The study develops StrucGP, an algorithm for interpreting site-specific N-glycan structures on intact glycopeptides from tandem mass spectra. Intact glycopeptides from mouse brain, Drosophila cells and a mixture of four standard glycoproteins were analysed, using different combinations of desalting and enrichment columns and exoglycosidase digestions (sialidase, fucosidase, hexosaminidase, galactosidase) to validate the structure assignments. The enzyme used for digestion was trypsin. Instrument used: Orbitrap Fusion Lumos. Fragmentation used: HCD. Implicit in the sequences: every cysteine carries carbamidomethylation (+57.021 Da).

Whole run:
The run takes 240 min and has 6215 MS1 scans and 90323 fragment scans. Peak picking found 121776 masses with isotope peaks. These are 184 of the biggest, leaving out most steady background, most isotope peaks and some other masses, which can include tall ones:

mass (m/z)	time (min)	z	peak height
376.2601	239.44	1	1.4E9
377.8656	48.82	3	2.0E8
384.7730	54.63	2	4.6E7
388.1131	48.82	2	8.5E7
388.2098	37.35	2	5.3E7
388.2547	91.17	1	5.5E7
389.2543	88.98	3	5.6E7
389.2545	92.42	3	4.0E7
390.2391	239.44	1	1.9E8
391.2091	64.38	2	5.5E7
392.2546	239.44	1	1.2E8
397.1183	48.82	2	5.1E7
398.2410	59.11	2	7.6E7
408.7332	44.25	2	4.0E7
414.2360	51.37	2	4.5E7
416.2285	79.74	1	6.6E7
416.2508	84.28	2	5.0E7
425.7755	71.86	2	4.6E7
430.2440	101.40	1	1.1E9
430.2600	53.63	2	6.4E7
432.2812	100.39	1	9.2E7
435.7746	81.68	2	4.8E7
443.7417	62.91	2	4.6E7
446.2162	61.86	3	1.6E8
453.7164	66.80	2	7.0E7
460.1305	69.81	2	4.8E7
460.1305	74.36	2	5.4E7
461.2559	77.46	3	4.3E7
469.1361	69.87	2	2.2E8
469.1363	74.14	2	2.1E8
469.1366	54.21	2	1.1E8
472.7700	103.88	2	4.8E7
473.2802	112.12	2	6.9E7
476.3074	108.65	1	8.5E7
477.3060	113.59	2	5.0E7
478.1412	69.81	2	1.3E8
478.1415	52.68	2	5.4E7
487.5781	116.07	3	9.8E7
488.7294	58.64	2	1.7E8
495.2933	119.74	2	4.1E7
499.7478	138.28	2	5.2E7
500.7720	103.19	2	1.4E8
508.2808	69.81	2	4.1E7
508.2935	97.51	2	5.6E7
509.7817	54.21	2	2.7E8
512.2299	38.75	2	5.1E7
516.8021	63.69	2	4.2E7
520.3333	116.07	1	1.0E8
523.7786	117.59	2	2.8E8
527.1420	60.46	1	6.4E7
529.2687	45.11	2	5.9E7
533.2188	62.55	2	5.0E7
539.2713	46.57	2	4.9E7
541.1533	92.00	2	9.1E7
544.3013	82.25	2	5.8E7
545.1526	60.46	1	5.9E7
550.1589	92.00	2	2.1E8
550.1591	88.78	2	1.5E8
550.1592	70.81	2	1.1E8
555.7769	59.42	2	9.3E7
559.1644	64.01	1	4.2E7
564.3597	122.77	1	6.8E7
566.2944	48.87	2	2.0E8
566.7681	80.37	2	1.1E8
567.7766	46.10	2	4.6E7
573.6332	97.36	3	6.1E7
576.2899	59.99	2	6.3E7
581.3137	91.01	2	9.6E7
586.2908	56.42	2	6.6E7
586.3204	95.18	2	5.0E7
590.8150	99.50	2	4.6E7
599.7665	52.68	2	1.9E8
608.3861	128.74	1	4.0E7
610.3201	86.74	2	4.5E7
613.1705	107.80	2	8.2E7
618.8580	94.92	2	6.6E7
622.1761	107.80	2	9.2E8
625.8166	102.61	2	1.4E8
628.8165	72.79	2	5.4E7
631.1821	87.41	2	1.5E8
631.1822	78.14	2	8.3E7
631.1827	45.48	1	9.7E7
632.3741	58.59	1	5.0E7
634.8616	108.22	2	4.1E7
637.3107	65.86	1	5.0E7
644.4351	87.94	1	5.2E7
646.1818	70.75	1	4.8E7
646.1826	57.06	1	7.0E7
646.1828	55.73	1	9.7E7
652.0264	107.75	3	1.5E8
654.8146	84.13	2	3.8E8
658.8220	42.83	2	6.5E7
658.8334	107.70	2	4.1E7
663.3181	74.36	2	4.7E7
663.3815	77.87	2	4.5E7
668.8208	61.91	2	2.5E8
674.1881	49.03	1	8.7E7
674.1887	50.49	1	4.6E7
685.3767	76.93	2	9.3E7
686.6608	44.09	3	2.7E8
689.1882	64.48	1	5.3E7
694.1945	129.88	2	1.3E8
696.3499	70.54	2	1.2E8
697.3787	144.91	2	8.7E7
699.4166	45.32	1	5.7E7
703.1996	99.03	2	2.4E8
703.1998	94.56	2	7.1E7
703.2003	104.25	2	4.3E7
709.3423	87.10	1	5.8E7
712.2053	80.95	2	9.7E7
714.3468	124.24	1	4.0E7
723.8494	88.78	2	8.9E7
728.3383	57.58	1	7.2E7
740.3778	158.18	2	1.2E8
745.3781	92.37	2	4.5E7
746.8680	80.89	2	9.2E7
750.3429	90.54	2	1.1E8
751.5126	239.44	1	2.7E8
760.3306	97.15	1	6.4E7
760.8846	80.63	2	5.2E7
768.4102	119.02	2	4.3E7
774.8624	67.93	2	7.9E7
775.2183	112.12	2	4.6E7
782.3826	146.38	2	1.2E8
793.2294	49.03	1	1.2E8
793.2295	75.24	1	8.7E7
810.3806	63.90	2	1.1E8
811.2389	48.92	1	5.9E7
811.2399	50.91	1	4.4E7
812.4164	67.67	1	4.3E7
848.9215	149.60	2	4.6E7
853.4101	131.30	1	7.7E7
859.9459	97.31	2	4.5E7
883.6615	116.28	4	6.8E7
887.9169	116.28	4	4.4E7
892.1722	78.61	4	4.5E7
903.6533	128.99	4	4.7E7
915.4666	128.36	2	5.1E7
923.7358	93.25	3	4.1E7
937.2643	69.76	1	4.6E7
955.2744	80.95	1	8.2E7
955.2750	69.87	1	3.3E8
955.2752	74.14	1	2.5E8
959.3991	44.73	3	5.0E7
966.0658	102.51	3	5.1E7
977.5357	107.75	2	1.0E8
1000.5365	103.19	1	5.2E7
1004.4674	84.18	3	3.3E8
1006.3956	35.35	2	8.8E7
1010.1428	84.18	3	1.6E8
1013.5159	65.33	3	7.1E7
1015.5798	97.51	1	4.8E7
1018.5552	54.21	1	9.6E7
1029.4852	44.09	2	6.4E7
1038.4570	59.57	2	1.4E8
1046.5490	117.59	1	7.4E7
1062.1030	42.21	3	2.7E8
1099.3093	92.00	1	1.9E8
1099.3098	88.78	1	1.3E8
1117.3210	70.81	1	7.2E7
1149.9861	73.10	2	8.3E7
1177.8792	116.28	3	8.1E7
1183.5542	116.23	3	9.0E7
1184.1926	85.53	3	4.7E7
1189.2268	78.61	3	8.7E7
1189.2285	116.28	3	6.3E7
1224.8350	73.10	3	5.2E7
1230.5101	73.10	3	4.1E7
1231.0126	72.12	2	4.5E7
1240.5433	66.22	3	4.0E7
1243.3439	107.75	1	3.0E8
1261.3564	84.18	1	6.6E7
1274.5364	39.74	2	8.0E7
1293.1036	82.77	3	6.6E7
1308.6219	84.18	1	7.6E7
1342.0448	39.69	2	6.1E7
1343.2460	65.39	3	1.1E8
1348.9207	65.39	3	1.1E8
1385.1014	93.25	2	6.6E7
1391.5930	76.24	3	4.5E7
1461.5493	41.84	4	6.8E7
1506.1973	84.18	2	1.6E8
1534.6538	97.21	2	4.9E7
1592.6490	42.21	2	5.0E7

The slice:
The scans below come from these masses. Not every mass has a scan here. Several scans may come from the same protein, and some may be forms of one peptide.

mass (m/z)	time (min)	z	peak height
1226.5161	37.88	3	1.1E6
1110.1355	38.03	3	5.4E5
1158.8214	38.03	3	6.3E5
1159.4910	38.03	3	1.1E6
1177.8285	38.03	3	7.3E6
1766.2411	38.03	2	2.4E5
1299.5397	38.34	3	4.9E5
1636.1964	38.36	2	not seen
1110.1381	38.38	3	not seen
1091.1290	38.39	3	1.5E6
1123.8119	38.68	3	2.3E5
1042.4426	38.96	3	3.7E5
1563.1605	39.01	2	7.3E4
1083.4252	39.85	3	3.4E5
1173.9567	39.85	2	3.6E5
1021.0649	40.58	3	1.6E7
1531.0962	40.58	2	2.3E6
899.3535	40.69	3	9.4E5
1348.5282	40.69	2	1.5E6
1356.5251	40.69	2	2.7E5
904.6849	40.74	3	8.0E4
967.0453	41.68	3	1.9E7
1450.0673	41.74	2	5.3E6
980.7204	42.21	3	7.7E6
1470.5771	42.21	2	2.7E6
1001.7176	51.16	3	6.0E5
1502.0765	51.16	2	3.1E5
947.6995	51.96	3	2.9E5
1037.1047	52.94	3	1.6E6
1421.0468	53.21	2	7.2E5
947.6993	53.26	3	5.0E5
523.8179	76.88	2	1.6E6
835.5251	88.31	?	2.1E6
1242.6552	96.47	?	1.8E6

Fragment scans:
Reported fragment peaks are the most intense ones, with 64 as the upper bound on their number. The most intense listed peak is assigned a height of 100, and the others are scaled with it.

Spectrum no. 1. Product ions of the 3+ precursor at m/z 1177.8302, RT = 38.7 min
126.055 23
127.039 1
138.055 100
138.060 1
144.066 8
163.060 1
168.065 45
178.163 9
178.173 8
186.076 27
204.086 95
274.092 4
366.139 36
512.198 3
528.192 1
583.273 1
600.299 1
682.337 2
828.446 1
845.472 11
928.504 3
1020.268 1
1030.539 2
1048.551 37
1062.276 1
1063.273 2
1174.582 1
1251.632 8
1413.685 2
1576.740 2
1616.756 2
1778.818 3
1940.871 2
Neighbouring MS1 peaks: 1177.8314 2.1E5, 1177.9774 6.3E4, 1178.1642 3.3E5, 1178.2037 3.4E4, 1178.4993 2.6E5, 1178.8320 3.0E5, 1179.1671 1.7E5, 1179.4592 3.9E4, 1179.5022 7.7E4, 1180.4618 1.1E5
Peak labels: none
Ranked matches: no reliable match

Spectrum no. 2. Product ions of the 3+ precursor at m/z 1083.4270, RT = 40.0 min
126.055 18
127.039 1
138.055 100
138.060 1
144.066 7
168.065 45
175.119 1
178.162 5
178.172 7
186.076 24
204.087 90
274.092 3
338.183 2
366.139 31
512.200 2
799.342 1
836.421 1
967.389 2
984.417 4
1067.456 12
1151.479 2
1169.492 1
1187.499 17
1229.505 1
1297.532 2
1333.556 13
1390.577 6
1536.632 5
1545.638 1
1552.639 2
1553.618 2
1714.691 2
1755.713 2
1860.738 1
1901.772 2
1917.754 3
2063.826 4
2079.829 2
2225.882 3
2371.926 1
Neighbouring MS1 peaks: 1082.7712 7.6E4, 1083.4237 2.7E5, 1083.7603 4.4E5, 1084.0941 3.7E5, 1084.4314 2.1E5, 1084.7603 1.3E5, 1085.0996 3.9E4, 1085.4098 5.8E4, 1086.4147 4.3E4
Peak labels:
ion	m/z
y1+	175.119
y2+	338.183
y6+	799.342
HexNAc fragment oxonium	138.055
HexNAc fragment oxonium	144.066
HexNAc-2H2O oxonium	168.065
HexNAc-H2O oxonium	186.076
HexNAc oxonium	204.087
HexHexNAc oxonium	366.139
HexHexNAcFuc oxonium	512.200
Y0+	984.417
Y1+	1187.499
Y1+Fuc+	1333.556
Y2+	1390.577
Y2+Fuc+	1536.632
Y3+	1552.639
Y4+	1714.691
Ranked matches:
* NASNMEYR, glycosylated (about 2264 Da of glycan, composition uncertain): probable
From: Neuroplastin (Nptn, P97300)

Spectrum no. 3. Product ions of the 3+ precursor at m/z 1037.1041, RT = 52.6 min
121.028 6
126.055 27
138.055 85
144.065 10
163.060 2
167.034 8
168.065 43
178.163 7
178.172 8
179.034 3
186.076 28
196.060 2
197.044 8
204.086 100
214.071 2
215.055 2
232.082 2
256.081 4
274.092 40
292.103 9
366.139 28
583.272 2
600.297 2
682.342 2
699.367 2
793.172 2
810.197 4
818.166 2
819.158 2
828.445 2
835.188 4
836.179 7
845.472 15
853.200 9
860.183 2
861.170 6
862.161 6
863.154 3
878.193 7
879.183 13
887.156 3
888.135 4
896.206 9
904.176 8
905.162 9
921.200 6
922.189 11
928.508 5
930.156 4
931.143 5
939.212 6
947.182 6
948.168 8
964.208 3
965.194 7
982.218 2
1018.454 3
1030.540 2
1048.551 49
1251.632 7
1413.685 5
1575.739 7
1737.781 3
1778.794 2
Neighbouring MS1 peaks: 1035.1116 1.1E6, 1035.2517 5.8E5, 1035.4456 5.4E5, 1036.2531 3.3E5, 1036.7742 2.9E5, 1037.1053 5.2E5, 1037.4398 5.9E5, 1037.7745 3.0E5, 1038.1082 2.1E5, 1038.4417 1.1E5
Peak labels:
ion	m/z
b6+	600.297
b7+	699.367
b6-NH3+	583.272
b7-NH3+	682.342
HexNAc fragment oxonium	138.055
HexNAc fragment oxonium	144.065
HexNAc-2H2O oxonium	168.065
HexNAc-H2O oxonium	186.076
HexNAc oxonium	204.086
NeuAc-H2O oxonium	274.092
NeuAc oxonium	292.103
HexHexNAc oxonium	366.139
Y0+	845.472
Y1+	1048.551
Y2+	1251.632
Y3+	1413.685
Y4+	1575.739
Y5+	1737.781
Ranked matches:
* AN(+2262.81)ATIEVK isolated at M+1: probable
From: Neuroplastin (Nptn, P97300)

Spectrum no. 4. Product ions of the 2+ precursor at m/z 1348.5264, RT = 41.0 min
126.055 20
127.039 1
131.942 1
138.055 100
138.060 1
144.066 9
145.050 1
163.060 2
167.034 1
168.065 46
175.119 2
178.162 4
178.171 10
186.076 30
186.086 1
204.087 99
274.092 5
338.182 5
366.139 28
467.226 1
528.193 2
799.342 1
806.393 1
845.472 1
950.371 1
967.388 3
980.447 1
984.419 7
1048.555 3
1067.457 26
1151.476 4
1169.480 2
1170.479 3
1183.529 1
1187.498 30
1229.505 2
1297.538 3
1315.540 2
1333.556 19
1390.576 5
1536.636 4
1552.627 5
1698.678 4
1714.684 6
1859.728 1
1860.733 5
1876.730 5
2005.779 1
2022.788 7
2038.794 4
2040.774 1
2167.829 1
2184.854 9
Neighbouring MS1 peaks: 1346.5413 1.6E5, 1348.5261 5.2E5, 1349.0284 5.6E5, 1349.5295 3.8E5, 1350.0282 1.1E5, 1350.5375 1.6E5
Peak labels:
ion	m/z
y1+	175.119
y2+	338.182
y3+	467.226
y6+	799.342
b2+	186.086
HexNAc fragment oxonium	138.055
HexNAc fragment oxonium	144.066
HexNAc-2H2O oxonium	168.065
HexNAc-H2O oxonium	186.076
HexNAc oxonium	204.087
HexHexNAc oxonium	366.139
Hex2HexNAc oxonium	528.193
Y0+	984.419
Y1+	1187.498
Y1+Fuc+	1333.556
Y2+	1390.576
Y2+Fuc+	1536.636
Y3+	1552.627
Y4+	1714.684
Y5+	1876.730
Ranked matches:
* NASNMEYR plus an N-glycan near 1712 Da; its composition is open: probable
From: Neuroplastin (Nptn, P97300)

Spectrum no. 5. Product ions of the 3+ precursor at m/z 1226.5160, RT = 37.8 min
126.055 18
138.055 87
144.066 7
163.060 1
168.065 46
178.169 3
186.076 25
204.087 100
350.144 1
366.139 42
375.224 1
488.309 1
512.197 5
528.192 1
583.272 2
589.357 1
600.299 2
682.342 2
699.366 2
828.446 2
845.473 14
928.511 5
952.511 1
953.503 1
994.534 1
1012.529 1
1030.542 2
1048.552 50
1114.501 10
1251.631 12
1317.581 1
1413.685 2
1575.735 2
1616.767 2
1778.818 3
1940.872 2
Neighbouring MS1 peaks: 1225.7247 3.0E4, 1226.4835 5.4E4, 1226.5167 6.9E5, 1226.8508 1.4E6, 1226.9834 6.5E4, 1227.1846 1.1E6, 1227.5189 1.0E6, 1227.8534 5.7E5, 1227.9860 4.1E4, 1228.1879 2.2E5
Peak labels:
ion	m/z
y3+	375.224
y4+	488.309
y5+	589.357
b6+	600.299
b7+	699.366
b6-NH3+	583.272
b7-NH3+	682.342
HexNAc fragment oxonium	138.055
HexNAc fragment oxonium	144.066
HexNAc-2H2O oxonium	168.065
HexNAc-H2O oxonium	186.076
HexNAc oxonium	204.087
HexHexNAc oxonium	366.139
HexHexNAcFuc oxonium	512.197
Hex2HexNAc oxonium	528.192
Y0+	845.473
Y1+	1048.552
Y2+	1251.631
Y3+	1413.685
Y4+	1575.735
Ranked matches:
* ANATIEVK with an N-glycan of about 2832 Da, composition not settled: probable
From: Neuroplastin (Nptn, P97300)

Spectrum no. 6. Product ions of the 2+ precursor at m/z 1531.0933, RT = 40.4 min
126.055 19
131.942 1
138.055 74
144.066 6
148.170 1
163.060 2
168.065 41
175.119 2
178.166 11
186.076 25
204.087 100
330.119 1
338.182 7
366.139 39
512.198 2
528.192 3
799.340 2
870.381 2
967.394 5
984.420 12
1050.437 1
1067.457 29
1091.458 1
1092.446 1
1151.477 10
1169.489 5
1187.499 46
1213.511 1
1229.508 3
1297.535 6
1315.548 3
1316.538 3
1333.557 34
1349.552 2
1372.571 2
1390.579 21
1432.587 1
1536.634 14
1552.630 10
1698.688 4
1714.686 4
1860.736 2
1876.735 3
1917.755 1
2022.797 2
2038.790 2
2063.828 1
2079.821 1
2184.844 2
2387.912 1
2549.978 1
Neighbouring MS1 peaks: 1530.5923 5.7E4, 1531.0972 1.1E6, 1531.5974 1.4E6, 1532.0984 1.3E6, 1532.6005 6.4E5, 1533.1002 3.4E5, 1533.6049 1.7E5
Peak labels:
ion	m/z
y1+	175.119
y2+	338.182
y6+	799.340
y7+	870.381
HexNAc fragment oxonium	138.055
HexNAc fragment oxonium	144.066
HexNAc-2H2O oxonium	168.065
HexNAc-H2O oxonium	186.076
HexNAc oxonium	204.087
HexHexNAc oxonium	366.139
HexHexNAcFuc oxonium	512.198
Hex2HexNAc oxonium	528.192
Y0+	984.420
Y1+	1187.499
Y1+Fuc+	1333.557
Y2+	1390.579
Y2+Fuc+	1536.634
Y3+	1552.630
Y4+	1714.686
Y5+	1876.735
Ranked matches:
* NASNMEYR plus an N-glycan near 2077 Da; its composition is open: probable
From: Neuroplastin (Nptn, P97300)

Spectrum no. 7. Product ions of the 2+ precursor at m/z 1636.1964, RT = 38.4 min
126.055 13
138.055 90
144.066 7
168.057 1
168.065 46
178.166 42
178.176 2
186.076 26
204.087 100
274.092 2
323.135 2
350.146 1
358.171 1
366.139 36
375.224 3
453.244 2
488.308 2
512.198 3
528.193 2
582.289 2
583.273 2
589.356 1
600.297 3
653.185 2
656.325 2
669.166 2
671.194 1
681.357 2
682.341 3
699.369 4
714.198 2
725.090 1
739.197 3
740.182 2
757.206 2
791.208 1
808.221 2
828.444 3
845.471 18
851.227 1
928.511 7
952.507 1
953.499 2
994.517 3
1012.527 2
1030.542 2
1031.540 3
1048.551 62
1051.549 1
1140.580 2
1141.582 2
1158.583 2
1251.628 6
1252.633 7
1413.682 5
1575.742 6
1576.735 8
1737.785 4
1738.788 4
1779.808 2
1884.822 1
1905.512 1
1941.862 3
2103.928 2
Peak labels:
ion	m/z
y3+	375.224
y4+	488.308
y5+	589.356
b4+	358.171
b6+	600.297
b7+	699.369
b5-H2O+	453.244
b6-H2O+	582.289
b6-NH3+	583.273
b7-H2O+	681.357
b7-NH3+	682.341
HexNAc fragment oxonium	138.055
HexNAc fragment oxonium	144.066
HexNAc-2H2O oxonium	168.065
HexNAc-H2O oxonium	186.076
HexNAc oxonium	204.087
HexHexNAc oxonium	366.139
HexHexNAcFuc oxonium	512.198
Hex2HexNAc oxonium	528.193
Y0+	845.471
Y1+	1048.551
Y2+	1251.628
Y3+	1413.682
Y4+	1575.742
Y5+	1737.785
Y2+ 13C	1252.633
Y4+ 13C	1576.735
Y5+ 13C	1738.788
Ranked matches:
* ANATIEVK plus an N-glycan near 2426 Da; its composition is open: probable
From: Neuroplastin (Nptn, P97300)

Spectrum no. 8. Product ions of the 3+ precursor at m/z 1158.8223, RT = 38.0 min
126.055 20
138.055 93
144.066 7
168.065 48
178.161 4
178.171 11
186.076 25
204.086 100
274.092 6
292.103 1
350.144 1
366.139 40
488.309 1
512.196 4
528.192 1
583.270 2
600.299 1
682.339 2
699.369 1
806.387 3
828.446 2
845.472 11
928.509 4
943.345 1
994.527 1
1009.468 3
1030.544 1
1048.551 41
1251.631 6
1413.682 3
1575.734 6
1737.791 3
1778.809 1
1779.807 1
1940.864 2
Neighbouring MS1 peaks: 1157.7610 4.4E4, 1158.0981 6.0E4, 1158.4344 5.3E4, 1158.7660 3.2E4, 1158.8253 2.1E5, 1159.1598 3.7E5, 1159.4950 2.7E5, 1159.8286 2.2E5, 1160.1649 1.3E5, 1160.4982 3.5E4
Peak labels:
ion	m/z
y4+	488.309
b6+	600.299
b7+	699.369
b6-NH3+	583.270
b7-NH3+	682.339
HexNAc fragment oxonium	138.055
HexNAc fragment oxonium	144.066
HexNAc-2H2O oxonium	168.065
HexNAc-H2O oxonium	186.076
HexNAc oxonium	204.086
HexHexNAc oxonium	366.139
HexHexNAcFuc oxonium	512.196
Hex2HexNAc oxonium	528.192
Y0+	845.472
Y1+	1048.551
Y2+	1251.631
Y3+	1413.682
Y4+	1575.734
Y5+	1737.791
Ranked matches:
* ANATIEVK, glycosylated (about 2629 Da of glycan, composition uncertain): probable
From: Neuroplastin (Nptn, P97300)

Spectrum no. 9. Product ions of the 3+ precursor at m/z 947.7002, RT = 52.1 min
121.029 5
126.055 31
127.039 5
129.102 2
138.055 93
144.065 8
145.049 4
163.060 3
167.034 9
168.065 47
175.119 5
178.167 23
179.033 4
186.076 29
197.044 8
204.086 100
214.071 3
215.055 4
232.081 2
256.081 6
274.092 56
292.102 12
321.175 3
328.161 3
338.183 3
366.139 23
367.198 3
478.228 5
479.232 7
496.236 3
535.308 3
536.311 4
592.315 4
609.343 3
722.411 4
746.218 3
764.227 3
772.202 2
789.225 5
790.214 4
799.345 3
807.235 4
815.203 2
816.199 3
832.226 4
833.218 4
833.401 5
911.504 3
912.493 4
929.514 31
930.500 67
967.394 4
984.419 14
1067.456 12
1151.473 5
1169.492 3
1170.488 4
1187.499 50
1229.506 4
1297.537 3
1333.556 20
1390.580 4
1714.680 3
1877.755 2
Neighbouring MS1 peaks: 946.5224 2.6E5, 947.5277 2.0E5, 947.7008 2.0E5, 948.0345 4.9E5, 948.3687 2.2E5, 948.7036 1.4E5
Peak labels:
ion	m/z
y1+	175.119
y2+	338.183
y6+	799.345
HexNAc fragment oxonium	138.055
HexNAc fragment oxonium	144.065
HexNAc-2H2O oxonium	168.065
HexNAc-H2O oxonium	186.076
HexNAc oxonium	204.086
NeuAc-H2O oxonium	274.092
NeuAc oxonium	292.102
HexHexNAc oxonium	366.139
Y0+	984.419
Y1+	1187.499
Y1+Fuc+	1333.556
Y2+	1390.580
Y4+	1714.680
Ranked matches:
* N(+1856.66)ASNMEYR: probable
From: Neuroplastin (Nptn, P97300)

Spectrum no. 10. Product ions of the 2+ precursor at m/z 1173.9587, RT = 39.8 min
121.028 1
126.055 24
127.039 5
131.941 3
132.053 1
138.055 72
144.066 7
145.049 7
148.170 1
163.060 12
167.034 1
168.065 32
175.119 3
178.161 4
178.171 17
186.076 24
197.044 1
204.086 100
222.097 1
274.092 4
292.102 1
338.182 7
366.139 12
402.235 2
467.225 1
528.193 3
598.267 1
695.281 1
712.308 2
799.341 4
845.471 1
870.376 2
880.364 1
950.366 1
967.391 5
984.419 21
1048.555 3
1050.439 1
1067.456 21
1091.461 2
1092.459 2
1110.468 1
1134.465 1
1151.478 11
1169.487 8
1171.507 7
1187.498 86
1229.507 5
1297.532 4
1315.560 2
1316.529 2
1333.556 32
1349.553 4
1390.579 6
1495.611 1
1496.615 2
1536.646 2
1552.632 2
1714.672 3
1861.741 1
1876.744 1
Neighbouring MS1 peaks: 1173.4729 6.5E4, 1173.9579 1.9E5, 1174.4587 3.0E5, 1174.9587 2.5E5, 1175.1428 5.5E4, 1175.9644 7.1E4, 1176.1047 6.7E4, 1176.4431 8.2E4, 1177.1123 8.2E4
Peak labels:
ion	m/z
y1+	175.119
y2+	338.182
y3+	467.225
y4+	598.267
y5+	712.308
y6+	799.341
y7+	870.376
y5-NH3+	695.281
HexNAc fragment oxonium	138.055
HexNAc fragment oxonium	144.066
HexNAc-2H2O oxonium	168.065
HexNAc-H2O oxonium	186.076
HexNAc oxonium	204.086
HexHexNAc oxonium	366.139
Hex2HexNAc oxonium	528.193
Y0+	984.419
Y1+	1187.498
Y1+Fuc+	1333.556
Y2+	1390.579
Y2+Fuc+	1536.646
Y3+	1552.632
Y4+	1714.672
Y5+	1876.744
Ranked matches:
* NASNMEYR plus an N-glycan near 1362 Da; its composition is open: probable
From: Neuroplastin (Nptn, P97300)

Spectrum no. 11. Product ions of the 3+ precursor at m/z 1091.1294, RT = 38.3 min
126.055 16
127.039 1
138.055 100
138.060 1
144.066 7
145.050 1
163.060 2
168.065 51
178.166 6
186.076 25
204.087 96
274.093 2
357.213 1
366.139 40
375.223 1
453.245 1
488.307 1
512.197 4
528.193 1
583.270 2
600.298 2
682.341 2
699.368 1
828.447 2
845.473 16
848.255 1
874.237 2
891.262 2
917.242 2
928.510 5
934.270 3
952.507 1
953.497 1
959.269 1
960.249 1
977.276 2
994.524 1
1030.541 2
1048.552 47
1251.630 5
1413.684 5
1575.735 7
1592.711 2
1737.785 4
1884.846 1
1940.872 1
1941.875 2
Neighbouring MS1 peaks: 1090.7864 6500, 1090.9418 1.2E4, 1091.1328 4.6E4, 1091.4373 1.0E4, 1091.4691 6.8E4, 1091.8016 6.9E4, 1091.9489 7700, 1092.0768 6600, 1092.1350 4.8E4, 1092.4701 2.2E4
Peak labels:
ion	m/z
y3+	375.223
y4+	488.307
b6+	600.298
b7+	699.368
y3-H2O+	357.213
b5-H2O+	453.245
b6-NH3+	583.270
b7-NH3+	682.341
HexNAc fragment oxonium	138.055
HexNAc fragment oxonium	144.066
HexNAc-2H2O oxonium	168.065
HexNAc-H2O oxonium	186.076
HexNAc oxonium	204.087
HexHexNAc oxonium	366.139
HexHexNAcFuc oxonium	512.197
Hex2HexNAc oxonium	528.193
Y0+	845.473
Y1+	1048.552
Y2+	1251.630
Y3+	1413.684
Y4+	1575.735
Y5+	1737.785
Ranked matches:
* ANATIEVK carrying about 2426 Da of N-glycan of unsettled composition: probable
From: Neuroplastin (Nptn, P97300)

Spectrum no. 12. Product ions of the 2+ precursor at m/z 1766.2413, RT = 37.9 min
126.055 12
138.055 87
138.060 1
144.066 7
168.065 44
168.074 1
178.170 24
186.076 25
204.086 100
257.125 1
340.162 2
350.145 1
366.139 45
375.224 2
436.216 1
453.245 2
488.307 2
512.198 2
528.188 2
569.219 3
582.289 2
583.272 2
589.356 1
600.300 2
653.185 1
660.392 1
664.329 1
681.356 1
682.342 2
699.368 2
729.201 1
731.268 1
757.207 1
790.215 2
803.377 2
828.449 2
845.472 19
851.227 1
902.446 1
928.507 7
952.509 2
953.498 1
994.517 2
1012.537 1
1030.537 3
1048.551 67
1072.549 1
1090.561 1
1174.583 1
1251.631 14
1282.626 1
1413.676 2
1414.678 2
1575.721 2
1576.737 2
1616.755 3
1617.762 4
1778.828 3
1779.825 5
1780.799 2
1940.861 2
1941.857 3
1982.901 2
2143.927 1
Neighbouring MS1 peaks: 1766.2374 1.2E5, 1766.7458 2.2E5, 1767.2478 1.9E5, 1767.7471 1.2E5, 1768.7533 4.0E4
Peak labels:
ion	m/z
y3+	375.224
y4+	488.307
y5+	589.356
y6+	660.392
b3+	257.125
b6+	600.300
b7+	699.368
b4-H2O+	340.162
b5-H2O+	453.245
b6-H2O+	582.289
b6-NH3+	583.272
b7-H2O+	681.356
b7-NH3+	682.342
HexNAc fragment oxonium	138.055
HexNAc fragment oxonium	144.066
HexNAc-2H2O oxonium	168.065
HexNAc-H2O oxonium	186.076
HexNAc oxonium	204.086
HexHexNAc oxonium	366.139
HexHexNAcFuc oxonium	512.198
Hex2HexNAc oxonium	528.188
Y0+	845.472
Y1+	1048.551
Y2+	1251.631
Y3+	1413.676
Y3+ 13C	1414.678
Ranked matches:
* ANATIEVK carrying about 2686 Da of N-glycan of unsettled composition: probable
From: Neuroplastin (Nptn, P97300)

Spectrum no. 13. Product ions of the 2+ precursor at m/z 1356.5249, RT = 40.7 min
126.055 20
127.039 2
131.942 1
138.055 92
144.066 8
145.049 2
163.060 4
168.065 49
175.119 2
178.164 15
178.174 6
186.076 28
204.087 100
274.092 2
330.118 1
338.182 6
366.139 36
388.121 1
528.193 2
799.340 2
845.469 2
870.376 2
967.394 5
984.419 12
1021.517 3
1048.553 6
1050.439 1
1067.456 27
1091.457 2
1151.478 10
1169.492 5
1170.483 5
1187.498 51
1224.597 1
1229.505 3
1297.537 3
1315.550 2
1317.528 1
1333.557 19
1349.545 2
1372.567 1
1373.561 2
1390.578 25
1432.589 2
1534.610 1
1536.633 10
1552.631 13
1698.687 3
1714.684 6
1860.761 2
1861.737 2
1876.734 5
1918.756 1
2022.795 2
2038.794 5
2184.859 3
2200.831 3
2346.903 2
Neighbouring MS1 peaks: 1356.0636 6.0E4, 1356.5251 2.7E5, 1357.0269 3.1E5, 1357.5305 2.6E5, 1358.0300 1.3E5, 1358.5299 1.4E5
Peak labels:
ion	m/z
y1+	175.119
y2+	338.182
y6+	799.340
y7+	870.376
HexNAc fragment oxonium	138.055
HexNAc fragment oxonium	144.066
HexNAc-2H2O oxonium	168.065
HexNAc-H2O oxonium	186.076
HexNAc oxonium	204.087
HexHexNAc oxonium	366.139
Hex2HexNAc oxonium	528.193
Y0+	984.419
Y1+	1187.498
Y1+Fuc+	1333.557
Y2+	1390.578
Y2+Fuc+	1536.633
Y3+	1552.631
Y4+	1714.684
Y5+	1876.734
Ranked matches:
* N(+1727.61)ASNMEYR: probable
From: Neuroplastin (Nptn, P97300)

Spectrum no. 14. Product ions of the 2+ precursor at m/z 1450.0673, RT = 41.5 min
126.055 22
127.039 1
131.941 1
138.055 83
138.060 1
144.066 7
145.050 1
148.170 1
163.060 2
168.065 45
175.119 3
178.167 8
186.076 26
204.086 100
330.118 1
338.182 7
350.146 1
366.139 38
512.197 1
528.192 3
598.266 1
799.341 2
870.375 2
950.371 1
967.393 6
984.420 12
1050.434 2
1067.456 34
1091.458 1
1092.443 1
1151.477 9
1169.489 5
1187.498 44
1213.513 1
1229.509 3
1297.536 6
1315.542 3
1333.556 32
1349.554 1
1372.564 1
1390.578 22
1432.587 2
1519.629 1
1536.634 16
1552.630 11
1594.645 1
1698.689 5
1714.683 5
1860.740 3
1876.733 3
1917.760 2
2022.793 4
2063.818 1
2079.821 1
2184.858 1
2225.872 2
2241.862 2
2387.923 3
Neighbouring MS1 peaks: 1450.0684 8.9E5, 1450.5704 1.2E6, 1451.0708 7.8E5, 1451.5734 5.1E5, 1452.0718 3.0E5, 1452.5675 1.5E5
Peak labels:
ion	m/z
y1+	175.119
y2+	338.182
y4+	598.266
y6+	799.341
y7+	870.375
HexNAc fragment oxonium	138.055
HexNAc fragment oxonium	144.066
HexNAc-2H2O oxonium	168.065
HexNAc-H2O oxonium	186.076
HexNAc oxonium	204.086
HexHexNAc oxonium	366.139
HexHexNAcFuc oxonium	512.197
Hex2HexNAc oxonium	528.192
Y0+	984.420
Y1+	1187.498
Y1+Fuc+	1333.556
Y2+	1390.578
Y2+Fuc+	1536.634
Y3+	1552.630
Y4+	1714.683
Y5+	1876.733
Ranked matches:
* NASNMEYR plus an N-glycan near 1915 Da; its composition is open: probable
From: Neuroplastin (Nptn, P97300)

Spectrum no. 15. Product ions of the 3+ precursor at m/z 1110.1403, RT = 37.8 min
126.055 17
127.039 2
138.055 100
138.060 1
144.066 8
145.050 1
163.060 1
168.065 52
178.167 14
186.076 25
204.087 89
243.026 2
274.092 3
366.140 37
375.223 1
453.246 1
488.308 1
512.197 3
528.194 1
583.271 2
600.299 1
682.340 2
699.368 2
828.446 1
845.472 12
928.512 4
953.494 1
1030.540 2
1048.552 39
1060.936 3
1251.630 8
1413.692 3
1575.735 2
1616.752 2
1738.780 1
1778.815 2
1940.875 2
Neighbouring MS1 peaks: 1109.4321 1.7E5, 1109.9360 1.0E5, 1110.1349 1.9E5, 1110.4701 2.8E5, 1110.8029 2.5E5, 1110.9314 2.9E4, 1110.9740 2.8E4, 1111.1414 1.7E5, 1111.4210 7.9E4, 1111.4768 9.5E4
Peak labels:
ion	m/z
y3+	375.223
y4+	488.308
b6+	600.299
b7+	699.368
b5-H2O+	453.246
b6-NH3+	583.271
b7-NH3+	682.340
HexNAc fragment oxonium	138.055
HexNAc fragment oxonium	144.066
HexNAc-2H2O oxonium	168.065
HexNAc-H2O oxonium	186.076
HexNAc oxonium	204.087
HexHexNAc oxonium	366.140
HexHexNAcFuc oxonium	512.197
Hex2HexNAc oxonium	528.194
Y0+	845.472
Y1+	1048.552
Y2+	1251.630
Y3+	1413.692
Y4+	1575.735
Ranked matches:
* ANATIEVK plus an N-glycan near 2483 Da; its composition is open: probable
From: Neuroplastin (Nptn, P97300)

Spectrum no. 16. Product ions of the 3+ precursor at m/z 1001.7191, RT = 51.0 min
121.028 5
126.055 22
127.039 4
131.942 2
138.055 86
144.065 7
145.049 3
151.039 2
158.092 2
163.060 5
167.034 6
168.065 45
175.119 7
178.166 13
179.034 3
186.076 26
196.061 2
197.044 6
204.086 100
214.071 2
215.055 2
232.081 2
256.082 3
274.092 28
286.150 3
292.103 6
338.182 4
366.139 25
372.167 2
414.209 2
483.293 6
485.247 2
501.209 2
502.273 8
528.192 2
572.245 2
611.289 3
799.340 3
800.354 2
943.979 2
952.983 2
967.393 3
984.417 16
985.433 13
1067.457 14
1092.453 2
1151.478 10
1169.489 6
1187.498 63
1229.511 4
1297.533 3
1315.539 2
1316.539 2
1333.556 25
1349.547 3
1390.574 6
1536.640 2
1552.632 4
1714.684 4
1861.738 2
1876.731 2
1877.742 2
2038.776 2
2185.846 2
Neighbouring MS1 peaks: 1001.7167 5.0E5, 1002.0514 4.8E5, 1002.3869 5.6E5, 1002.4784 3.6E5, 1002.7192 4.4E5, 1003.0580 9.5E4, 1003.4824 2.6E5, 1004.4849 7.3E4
Peak labels:
ion	m/z
y1+	175.119
y2+	338.182
y6+	799.340
a2+	158.092
HexNAc fragment oxonium	138.055
HexNAc fragment oxonium	144.065
HexNAc-2H2O oxonium	168.065
HexNAc-H2O oxonium	186.076
HexNAc oxonium	204.086
NeuAc-H2O oxonium	274.092
NeuAc oxonium	292.103
HexHexNAc oxonium	366.139
Hex2HexNAc oxonium	528.192
Y0+	984.417
Y1+	1187.498
Y1+Fuc+	1333.556
Y2+	1390.574
Y2+Fuc+	1536.640
Y3+	1552.632
Y4+	1714.684
Y5+	1876.731
Y5+ 13C	1877.742
Ranked matches:
* N(+2018.71)ASNMEYR: probable
From: Neuroplastin (Nptn, P97300)

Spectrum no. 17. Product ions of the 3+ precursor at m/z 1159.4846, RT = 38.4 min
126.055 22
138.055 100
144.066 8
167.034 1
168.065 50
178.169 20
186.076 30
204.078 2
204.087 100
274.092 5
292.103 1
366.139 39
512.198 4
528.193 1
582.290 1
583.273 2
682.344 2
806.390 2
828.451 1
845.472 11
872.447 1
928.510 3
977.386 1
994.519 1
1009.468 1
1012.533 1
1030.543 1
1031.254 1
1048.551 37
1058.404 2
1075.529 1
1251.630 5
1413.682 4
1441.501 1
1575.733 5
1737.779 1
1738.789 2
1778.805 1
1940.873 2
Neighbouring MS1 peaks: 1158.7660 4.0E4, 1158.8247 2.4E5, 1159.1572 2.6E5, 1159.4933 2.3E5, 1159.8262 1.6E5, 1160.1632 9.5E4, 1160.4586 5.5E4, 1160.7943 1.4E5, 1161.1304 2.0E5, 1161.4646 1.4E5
Peak labels: none
Ranked matches: unknown

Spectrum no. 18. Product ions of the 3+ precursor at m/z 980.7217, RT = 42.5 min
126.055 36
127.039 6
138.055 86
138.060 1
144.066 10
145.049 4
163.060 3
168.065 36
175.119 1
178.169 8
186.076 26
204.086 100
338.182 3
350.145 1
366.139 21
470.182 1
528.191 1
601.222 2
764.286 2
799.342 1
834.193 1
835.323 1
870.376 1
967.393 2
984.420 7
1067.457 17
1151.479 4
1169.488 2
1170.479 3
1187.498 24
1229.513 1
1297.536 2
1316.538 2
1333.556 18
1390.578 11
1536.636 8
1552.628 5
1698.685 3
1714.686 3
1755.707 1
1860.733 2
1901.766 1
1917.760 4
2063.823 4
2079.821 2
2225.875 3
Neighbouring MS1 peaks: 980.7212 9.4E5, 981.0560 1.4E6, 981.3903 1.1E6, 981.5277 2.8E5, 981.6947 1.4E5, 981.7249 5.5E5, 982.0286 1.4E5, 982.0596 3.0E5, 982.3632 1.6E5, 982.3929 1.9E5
Peak labels:
ion	m/z
y1+	175.119
y2+	338.182
y6+	799.342
y7+	870.376
HexNAc fragment oxonium	138.055
HexNAc fragment oxonium	144.066
HexNAc-2H2O oxonium	168.065
HexNAc-H2O oxonium	186.076
HexNAc oxonium	204.086
HexHexNAc oxonium	366.139
Hex2HexNAc oxonium	528.191
Y0+	984.420
Y1+	1187.498
Y1+Fuc+	1333.556
Y2+	1390.578
Y2+Fuc+	1536.636
Y3+	1552.628
Y4+	1714.686
Ranked matches:
* NASNMEYR with an N-glycan of about 1956 Da, composition not settled: probable
From: Neuroplastin (Nptn, P97300)

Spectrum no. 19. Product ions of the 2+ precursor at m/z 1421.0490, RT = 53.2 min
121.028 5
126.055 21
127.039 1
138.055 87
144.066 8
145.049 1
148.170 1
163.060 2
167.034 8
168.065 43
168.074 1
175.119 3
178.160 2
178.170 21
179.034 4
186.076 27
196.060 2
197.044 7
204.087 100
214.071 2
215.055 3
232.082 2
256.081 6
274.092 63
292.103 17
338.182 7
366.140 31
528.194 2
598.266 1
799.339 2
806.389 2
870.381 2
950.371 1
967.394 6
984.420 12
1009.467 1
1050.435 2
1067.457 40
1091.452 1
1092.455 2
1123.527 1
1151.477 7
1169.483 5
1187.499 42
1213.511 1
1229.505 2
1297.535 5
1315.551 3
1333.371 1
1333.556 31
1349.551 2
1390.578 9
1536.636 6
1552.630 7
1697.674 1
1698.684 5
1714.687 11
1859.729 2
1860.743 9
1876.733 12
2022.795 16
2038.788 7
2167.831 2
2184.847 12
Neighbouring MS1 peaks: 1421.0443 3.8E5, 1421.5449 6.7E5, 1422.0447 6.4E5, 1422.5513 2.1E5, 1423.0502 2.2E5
Peak labels:
ion	m/z
y1+	175.119
y2+	338.182
y4+	598.266
y6+	799.339
y7+	870.381
HexNAc fragment oxonium	138.055
HexNAc fragment oxonium	144.066
HexNAc-2H2O oxonium	168.065
HexNAc-H2O oxonium	186.076
HexNAc oxonium	204.087
NeuAc-H2O oxonium	274.092
NeuAc oxonium	292.103
HexHexNAc oxonium	366.140
Hex2HexNAc oxonium	528.194
Y0+	984.420
Y1+	1187.499
Y1+Fuc+	1333.556
Y2+	1390.578
Y2+Fuc+	1536.636
Y3+	1552.630
Y4+	1714.687
Y5+	1876.733
Ranked matches:
* N(+1856.66)ASNMEYR: probable
From: Neuroplastin (Nptn, P97300)

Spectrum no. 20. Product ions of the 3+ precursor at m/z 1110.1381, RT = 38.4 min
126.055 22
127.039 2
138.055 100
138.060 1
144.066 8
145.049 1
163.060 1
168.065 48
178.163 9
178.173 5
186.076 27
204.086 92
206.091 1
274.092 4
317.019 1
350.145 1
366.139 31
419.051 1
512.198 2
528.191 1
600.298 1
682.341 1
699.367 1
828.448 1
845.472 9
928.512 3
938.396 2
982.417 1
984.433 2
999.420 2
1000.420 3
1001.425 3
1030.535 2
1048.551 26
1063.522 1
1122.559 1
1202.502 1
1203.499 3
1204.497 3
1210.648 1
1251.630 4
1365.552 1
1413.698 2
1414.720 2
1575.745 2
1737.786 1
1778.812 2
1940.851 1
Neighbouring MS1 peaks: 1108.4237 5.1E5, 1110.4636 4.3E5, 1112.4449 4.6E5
Peak labels:
ion	m/z
b6+	600.298
b7+	699.367
b7-NH3+	682.341
HexNAc fragment oxonium	138.055
HexNAc fragment oxonium	144.066
HexNAc-2H2O oxonium	168.065
HexNAc-H2O oxonium	186.076
HexNAc oxonium	204.086
HexHexNAc oxonium	366.139
HexHexNAcFuc oxonium	512.198
Hex2HexNAc oxonium	528.191
Y0+	845.472
Y1+	1048.551
Y2+	1251.630
Y3+	1413.698
Y4+	1575.745
Y5+	1737.786
Ranked matches:
* ANATIEVK carrying about 2483 Da of N-glycan of unsettled composition: probable
From: Neuroplastin (Nptn, P97300)

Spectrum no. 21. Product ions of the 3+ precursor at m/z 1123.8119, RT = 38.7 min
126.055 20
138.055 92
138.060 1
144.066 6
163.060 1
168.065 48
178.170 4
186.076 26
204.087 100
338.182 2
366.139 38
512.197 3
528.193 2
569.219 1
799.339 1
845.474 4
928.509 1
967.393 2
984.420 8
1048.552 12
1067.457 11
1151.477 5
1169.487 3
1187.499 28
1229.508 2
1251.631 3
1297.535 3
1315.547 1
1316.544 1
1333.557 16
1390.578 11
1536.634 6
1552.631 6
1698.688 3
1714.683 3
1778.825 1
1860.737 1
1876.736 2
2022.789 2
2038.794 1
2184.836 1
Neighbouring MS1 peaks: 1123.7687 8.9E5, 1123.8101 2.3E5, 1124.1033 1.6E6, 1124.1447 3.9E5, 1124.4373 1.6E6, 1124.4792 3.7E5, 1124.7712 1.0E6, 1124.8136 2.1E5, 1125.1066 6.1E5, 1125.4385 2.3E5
Peak labels: none
Ranked matches: not identified

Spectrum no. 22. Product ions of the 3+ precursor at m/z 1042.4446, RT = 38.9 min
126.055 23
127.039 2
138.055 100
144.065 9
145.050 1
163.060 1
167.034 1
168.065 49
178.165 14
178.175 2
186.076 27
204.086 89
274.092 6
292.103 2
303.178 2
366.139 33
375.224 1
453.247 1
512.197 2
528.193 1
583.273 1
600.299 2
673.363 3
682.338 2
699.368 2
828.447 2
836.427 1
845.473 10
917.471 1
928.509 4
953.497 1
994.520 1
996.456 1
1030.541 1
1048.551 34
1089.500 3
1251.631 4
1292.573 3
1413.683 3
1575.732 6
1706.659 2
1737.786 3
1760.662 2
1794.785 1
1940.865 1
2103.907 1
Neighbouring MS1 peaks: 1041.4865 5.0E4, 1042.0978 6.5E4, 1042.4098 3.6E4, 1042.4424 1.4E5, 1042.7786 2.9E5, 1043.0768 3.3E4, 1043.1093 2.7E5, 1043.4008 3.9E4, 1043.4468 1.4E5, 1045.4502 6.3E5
Peak labels:
ion	m/z
y3+	375.224
b6+	600.299
b7+	699.368
b5-H2O+	453.247
b6-NH3+	583.273
b7-NH3+	682.338
HexNAc fragment oxonium	138.055
HexNAc fragment oxonium	144.065
HexNAc-2H2O oxonium	168.065
HexNAc-H2O oxonium	186.076
HexNAc oxonium	204.086
HexHexNAc oxonium	366.139
HexHexNAcFuc oxonium	512.197
Hex2HexNAc oxonium	528.193
Y0+	845.473
Y1+	1048.551
Y2+	1251.631
Y3+	1413.683
Y4+	1575.732
Y5+	1737.786
Ranked matches:
* ANATIEVK carrying about 2280 Da of N-glycan of unsettled composition: probable
From: Neuroplastin (Nptn, P97300)

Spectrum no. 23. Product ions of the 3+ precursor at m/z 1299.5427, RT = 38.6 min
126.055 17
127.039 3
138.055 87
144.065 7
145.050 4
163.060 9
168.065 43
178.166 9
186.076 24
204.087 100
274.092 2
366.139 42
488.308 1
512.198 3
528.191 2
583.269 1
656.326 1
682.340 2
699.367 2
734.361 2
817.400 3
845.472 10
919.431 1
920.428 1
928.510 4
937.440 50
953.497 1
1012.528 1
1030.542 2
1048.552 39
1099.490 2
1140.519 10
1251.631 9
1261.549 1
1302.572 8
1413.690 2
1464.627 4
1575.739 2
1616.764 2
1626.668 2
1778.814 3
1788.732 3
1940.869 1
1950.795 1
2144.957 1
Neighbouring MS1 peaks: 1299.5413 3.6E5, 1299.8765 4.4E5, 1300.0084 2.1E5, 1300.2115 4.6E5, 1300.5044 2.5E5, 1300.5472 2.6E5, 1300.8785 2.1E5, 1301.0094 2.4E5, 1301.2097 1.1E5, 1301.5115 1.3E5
Peak labels:
ion	m/z
y4+	488.308
b7+	699.367
b6-NH3+	583.269
b7-NH3+	682.340
HexNAc fragment oxonium	138.055
HexNAc fragment oxonium	144.065
HexNAc-2H2O oxonium	168.065
HexNAc-H2O oxonium	186.076
HexNAc oxonium	204.087
NeuAc-H2O oxonium	274.092
HexHexNAc oxonium	366.139
HexHexNAcFuc oxonium	512.198
Hex2HexNAc oxonium	528.191
Y0+	845.472
Y1+	1048.552
Y2+	1251.631
Y3+	1413.690
Y4+	1575.739
Ranked matches:
* ANATIEVK with an N-glycan of about 3049 Da, composition not settled, taking the precursor as the M+2 isotope peak: probable
From: Neuroplastin (Nptn, P97300)

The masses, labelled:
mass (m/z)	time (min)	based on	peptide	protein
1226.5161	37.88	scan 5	ANATIEVK carrying about 2832 Da of N-glycan of unsettled composition	Nptn
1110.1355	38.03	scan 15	ANATIEVK plus an N-glycan near 2483 Da; its composition is open	Nptn
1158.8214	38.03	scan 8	ANATIEVK plus an N-glycan near 2629 Da; its composition is open	Nptn
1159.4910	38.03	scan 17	unknown	-
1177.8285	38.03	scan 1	unknown	-
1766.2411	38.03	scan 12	ANATIEVK carrying about 2686 Da of N-glycan of unsettled composition	Nptn
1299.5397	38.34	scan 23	ANATIEVK, glycosylated (about 3049 Da of glycan, composition uncertain), taking the precursor as the M+2 isotope peak	Nptn
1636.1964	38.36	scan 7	ANATIEVK carrying about 2426 Da of N-glycan of unsettled composition	Nptn
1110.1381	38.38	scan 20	ANATIEVK with an N-glycan of about 2483 Da, composition not settled	Nptn
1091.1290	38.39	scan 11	ANATIEVK plus an N-glycan near 2426 Da; its composition is open	Nptn
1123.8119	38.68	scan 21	unknown	-
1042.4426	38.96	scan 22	ANATIEVK plus an N-glycan near 2280 Da; its composition is open	Nptn
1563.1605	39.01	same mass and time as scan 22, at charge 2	ANATIEVK plus an N-glycan near 2280 Da; its composition is open	Nptn
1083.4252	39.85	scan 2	NASNMEYR carrying about 2264 Da of N-glycan of unsettled composition	Nptn
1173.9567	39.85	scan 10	NASNMEYR, glycosylated (about 1362 Da of glycan, composition uncertain)	Nptn
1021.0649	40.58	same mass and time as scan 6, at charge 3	NASNMEYR carrying about 2077 Da of N-glycan of unsettled composition	Nptn
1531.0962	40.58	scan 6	NASNMEYR plus an N-glycan near 2077 Da; its composition is open	Nptn
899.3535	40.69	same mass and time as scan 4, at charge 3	NASNMEYR with an N-glycan of about 1712 Da, composition not settled	Nptn
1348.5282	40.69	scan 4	NASNMEYR with an N-glycan of about 1712 Da, composition not settled	Nptn
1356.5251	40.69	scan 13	N(+1727.61)ASNMEYR	Nptn
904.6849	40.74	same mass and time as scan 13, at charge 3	N(+1727.61)ASNMEYR	Nptn
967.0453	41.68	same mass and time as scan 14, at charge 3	NASNMEYR carrying about 1915 Da of N-glycan of unsettled composition	Nptn
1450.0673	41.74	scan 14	NASNMEYR plus an N-glycan near 1915 Da; its composition is open	Nptn
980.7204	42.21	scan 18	NASNMEYR with an N-glycan of about 1956 Da, composition not settled	Nptn
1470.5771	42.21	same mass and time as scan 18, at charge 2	NASNMEYR with an N-glycan of about 1956 Da, composition not settled	Nptn
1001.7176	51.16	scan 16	N(+2018.71)ASNMEYR	Nptn
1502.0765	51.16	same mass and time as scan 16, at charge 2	N(+2018.71)ASNMEYR	Nptn
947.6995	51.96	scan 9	N(+1856.66)ASNMEYR	Nptn
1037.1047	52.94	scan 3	AN(+2262.81)ATIEVK isolated at M+1	Nptn
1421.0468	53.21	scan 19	N(+1856.66)ASNMEYR	Nptn
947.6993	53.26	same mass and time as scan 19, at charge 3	N(+1856.66)ASNMEYR	Nptn
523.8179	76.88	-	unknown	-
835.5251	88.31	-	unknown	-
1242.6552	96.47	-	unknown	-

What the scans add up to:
- Scans 2, 3, 4, 5, 6, 7, 8, 9, 10, 11, 12, 13, 14, 15, 16, 18, 19, 20, 22 and 23: 2 peptides of Neuroplastin (Nptn, P97300). These scans cover residues 196-203 and 227-234 of its 397 residues.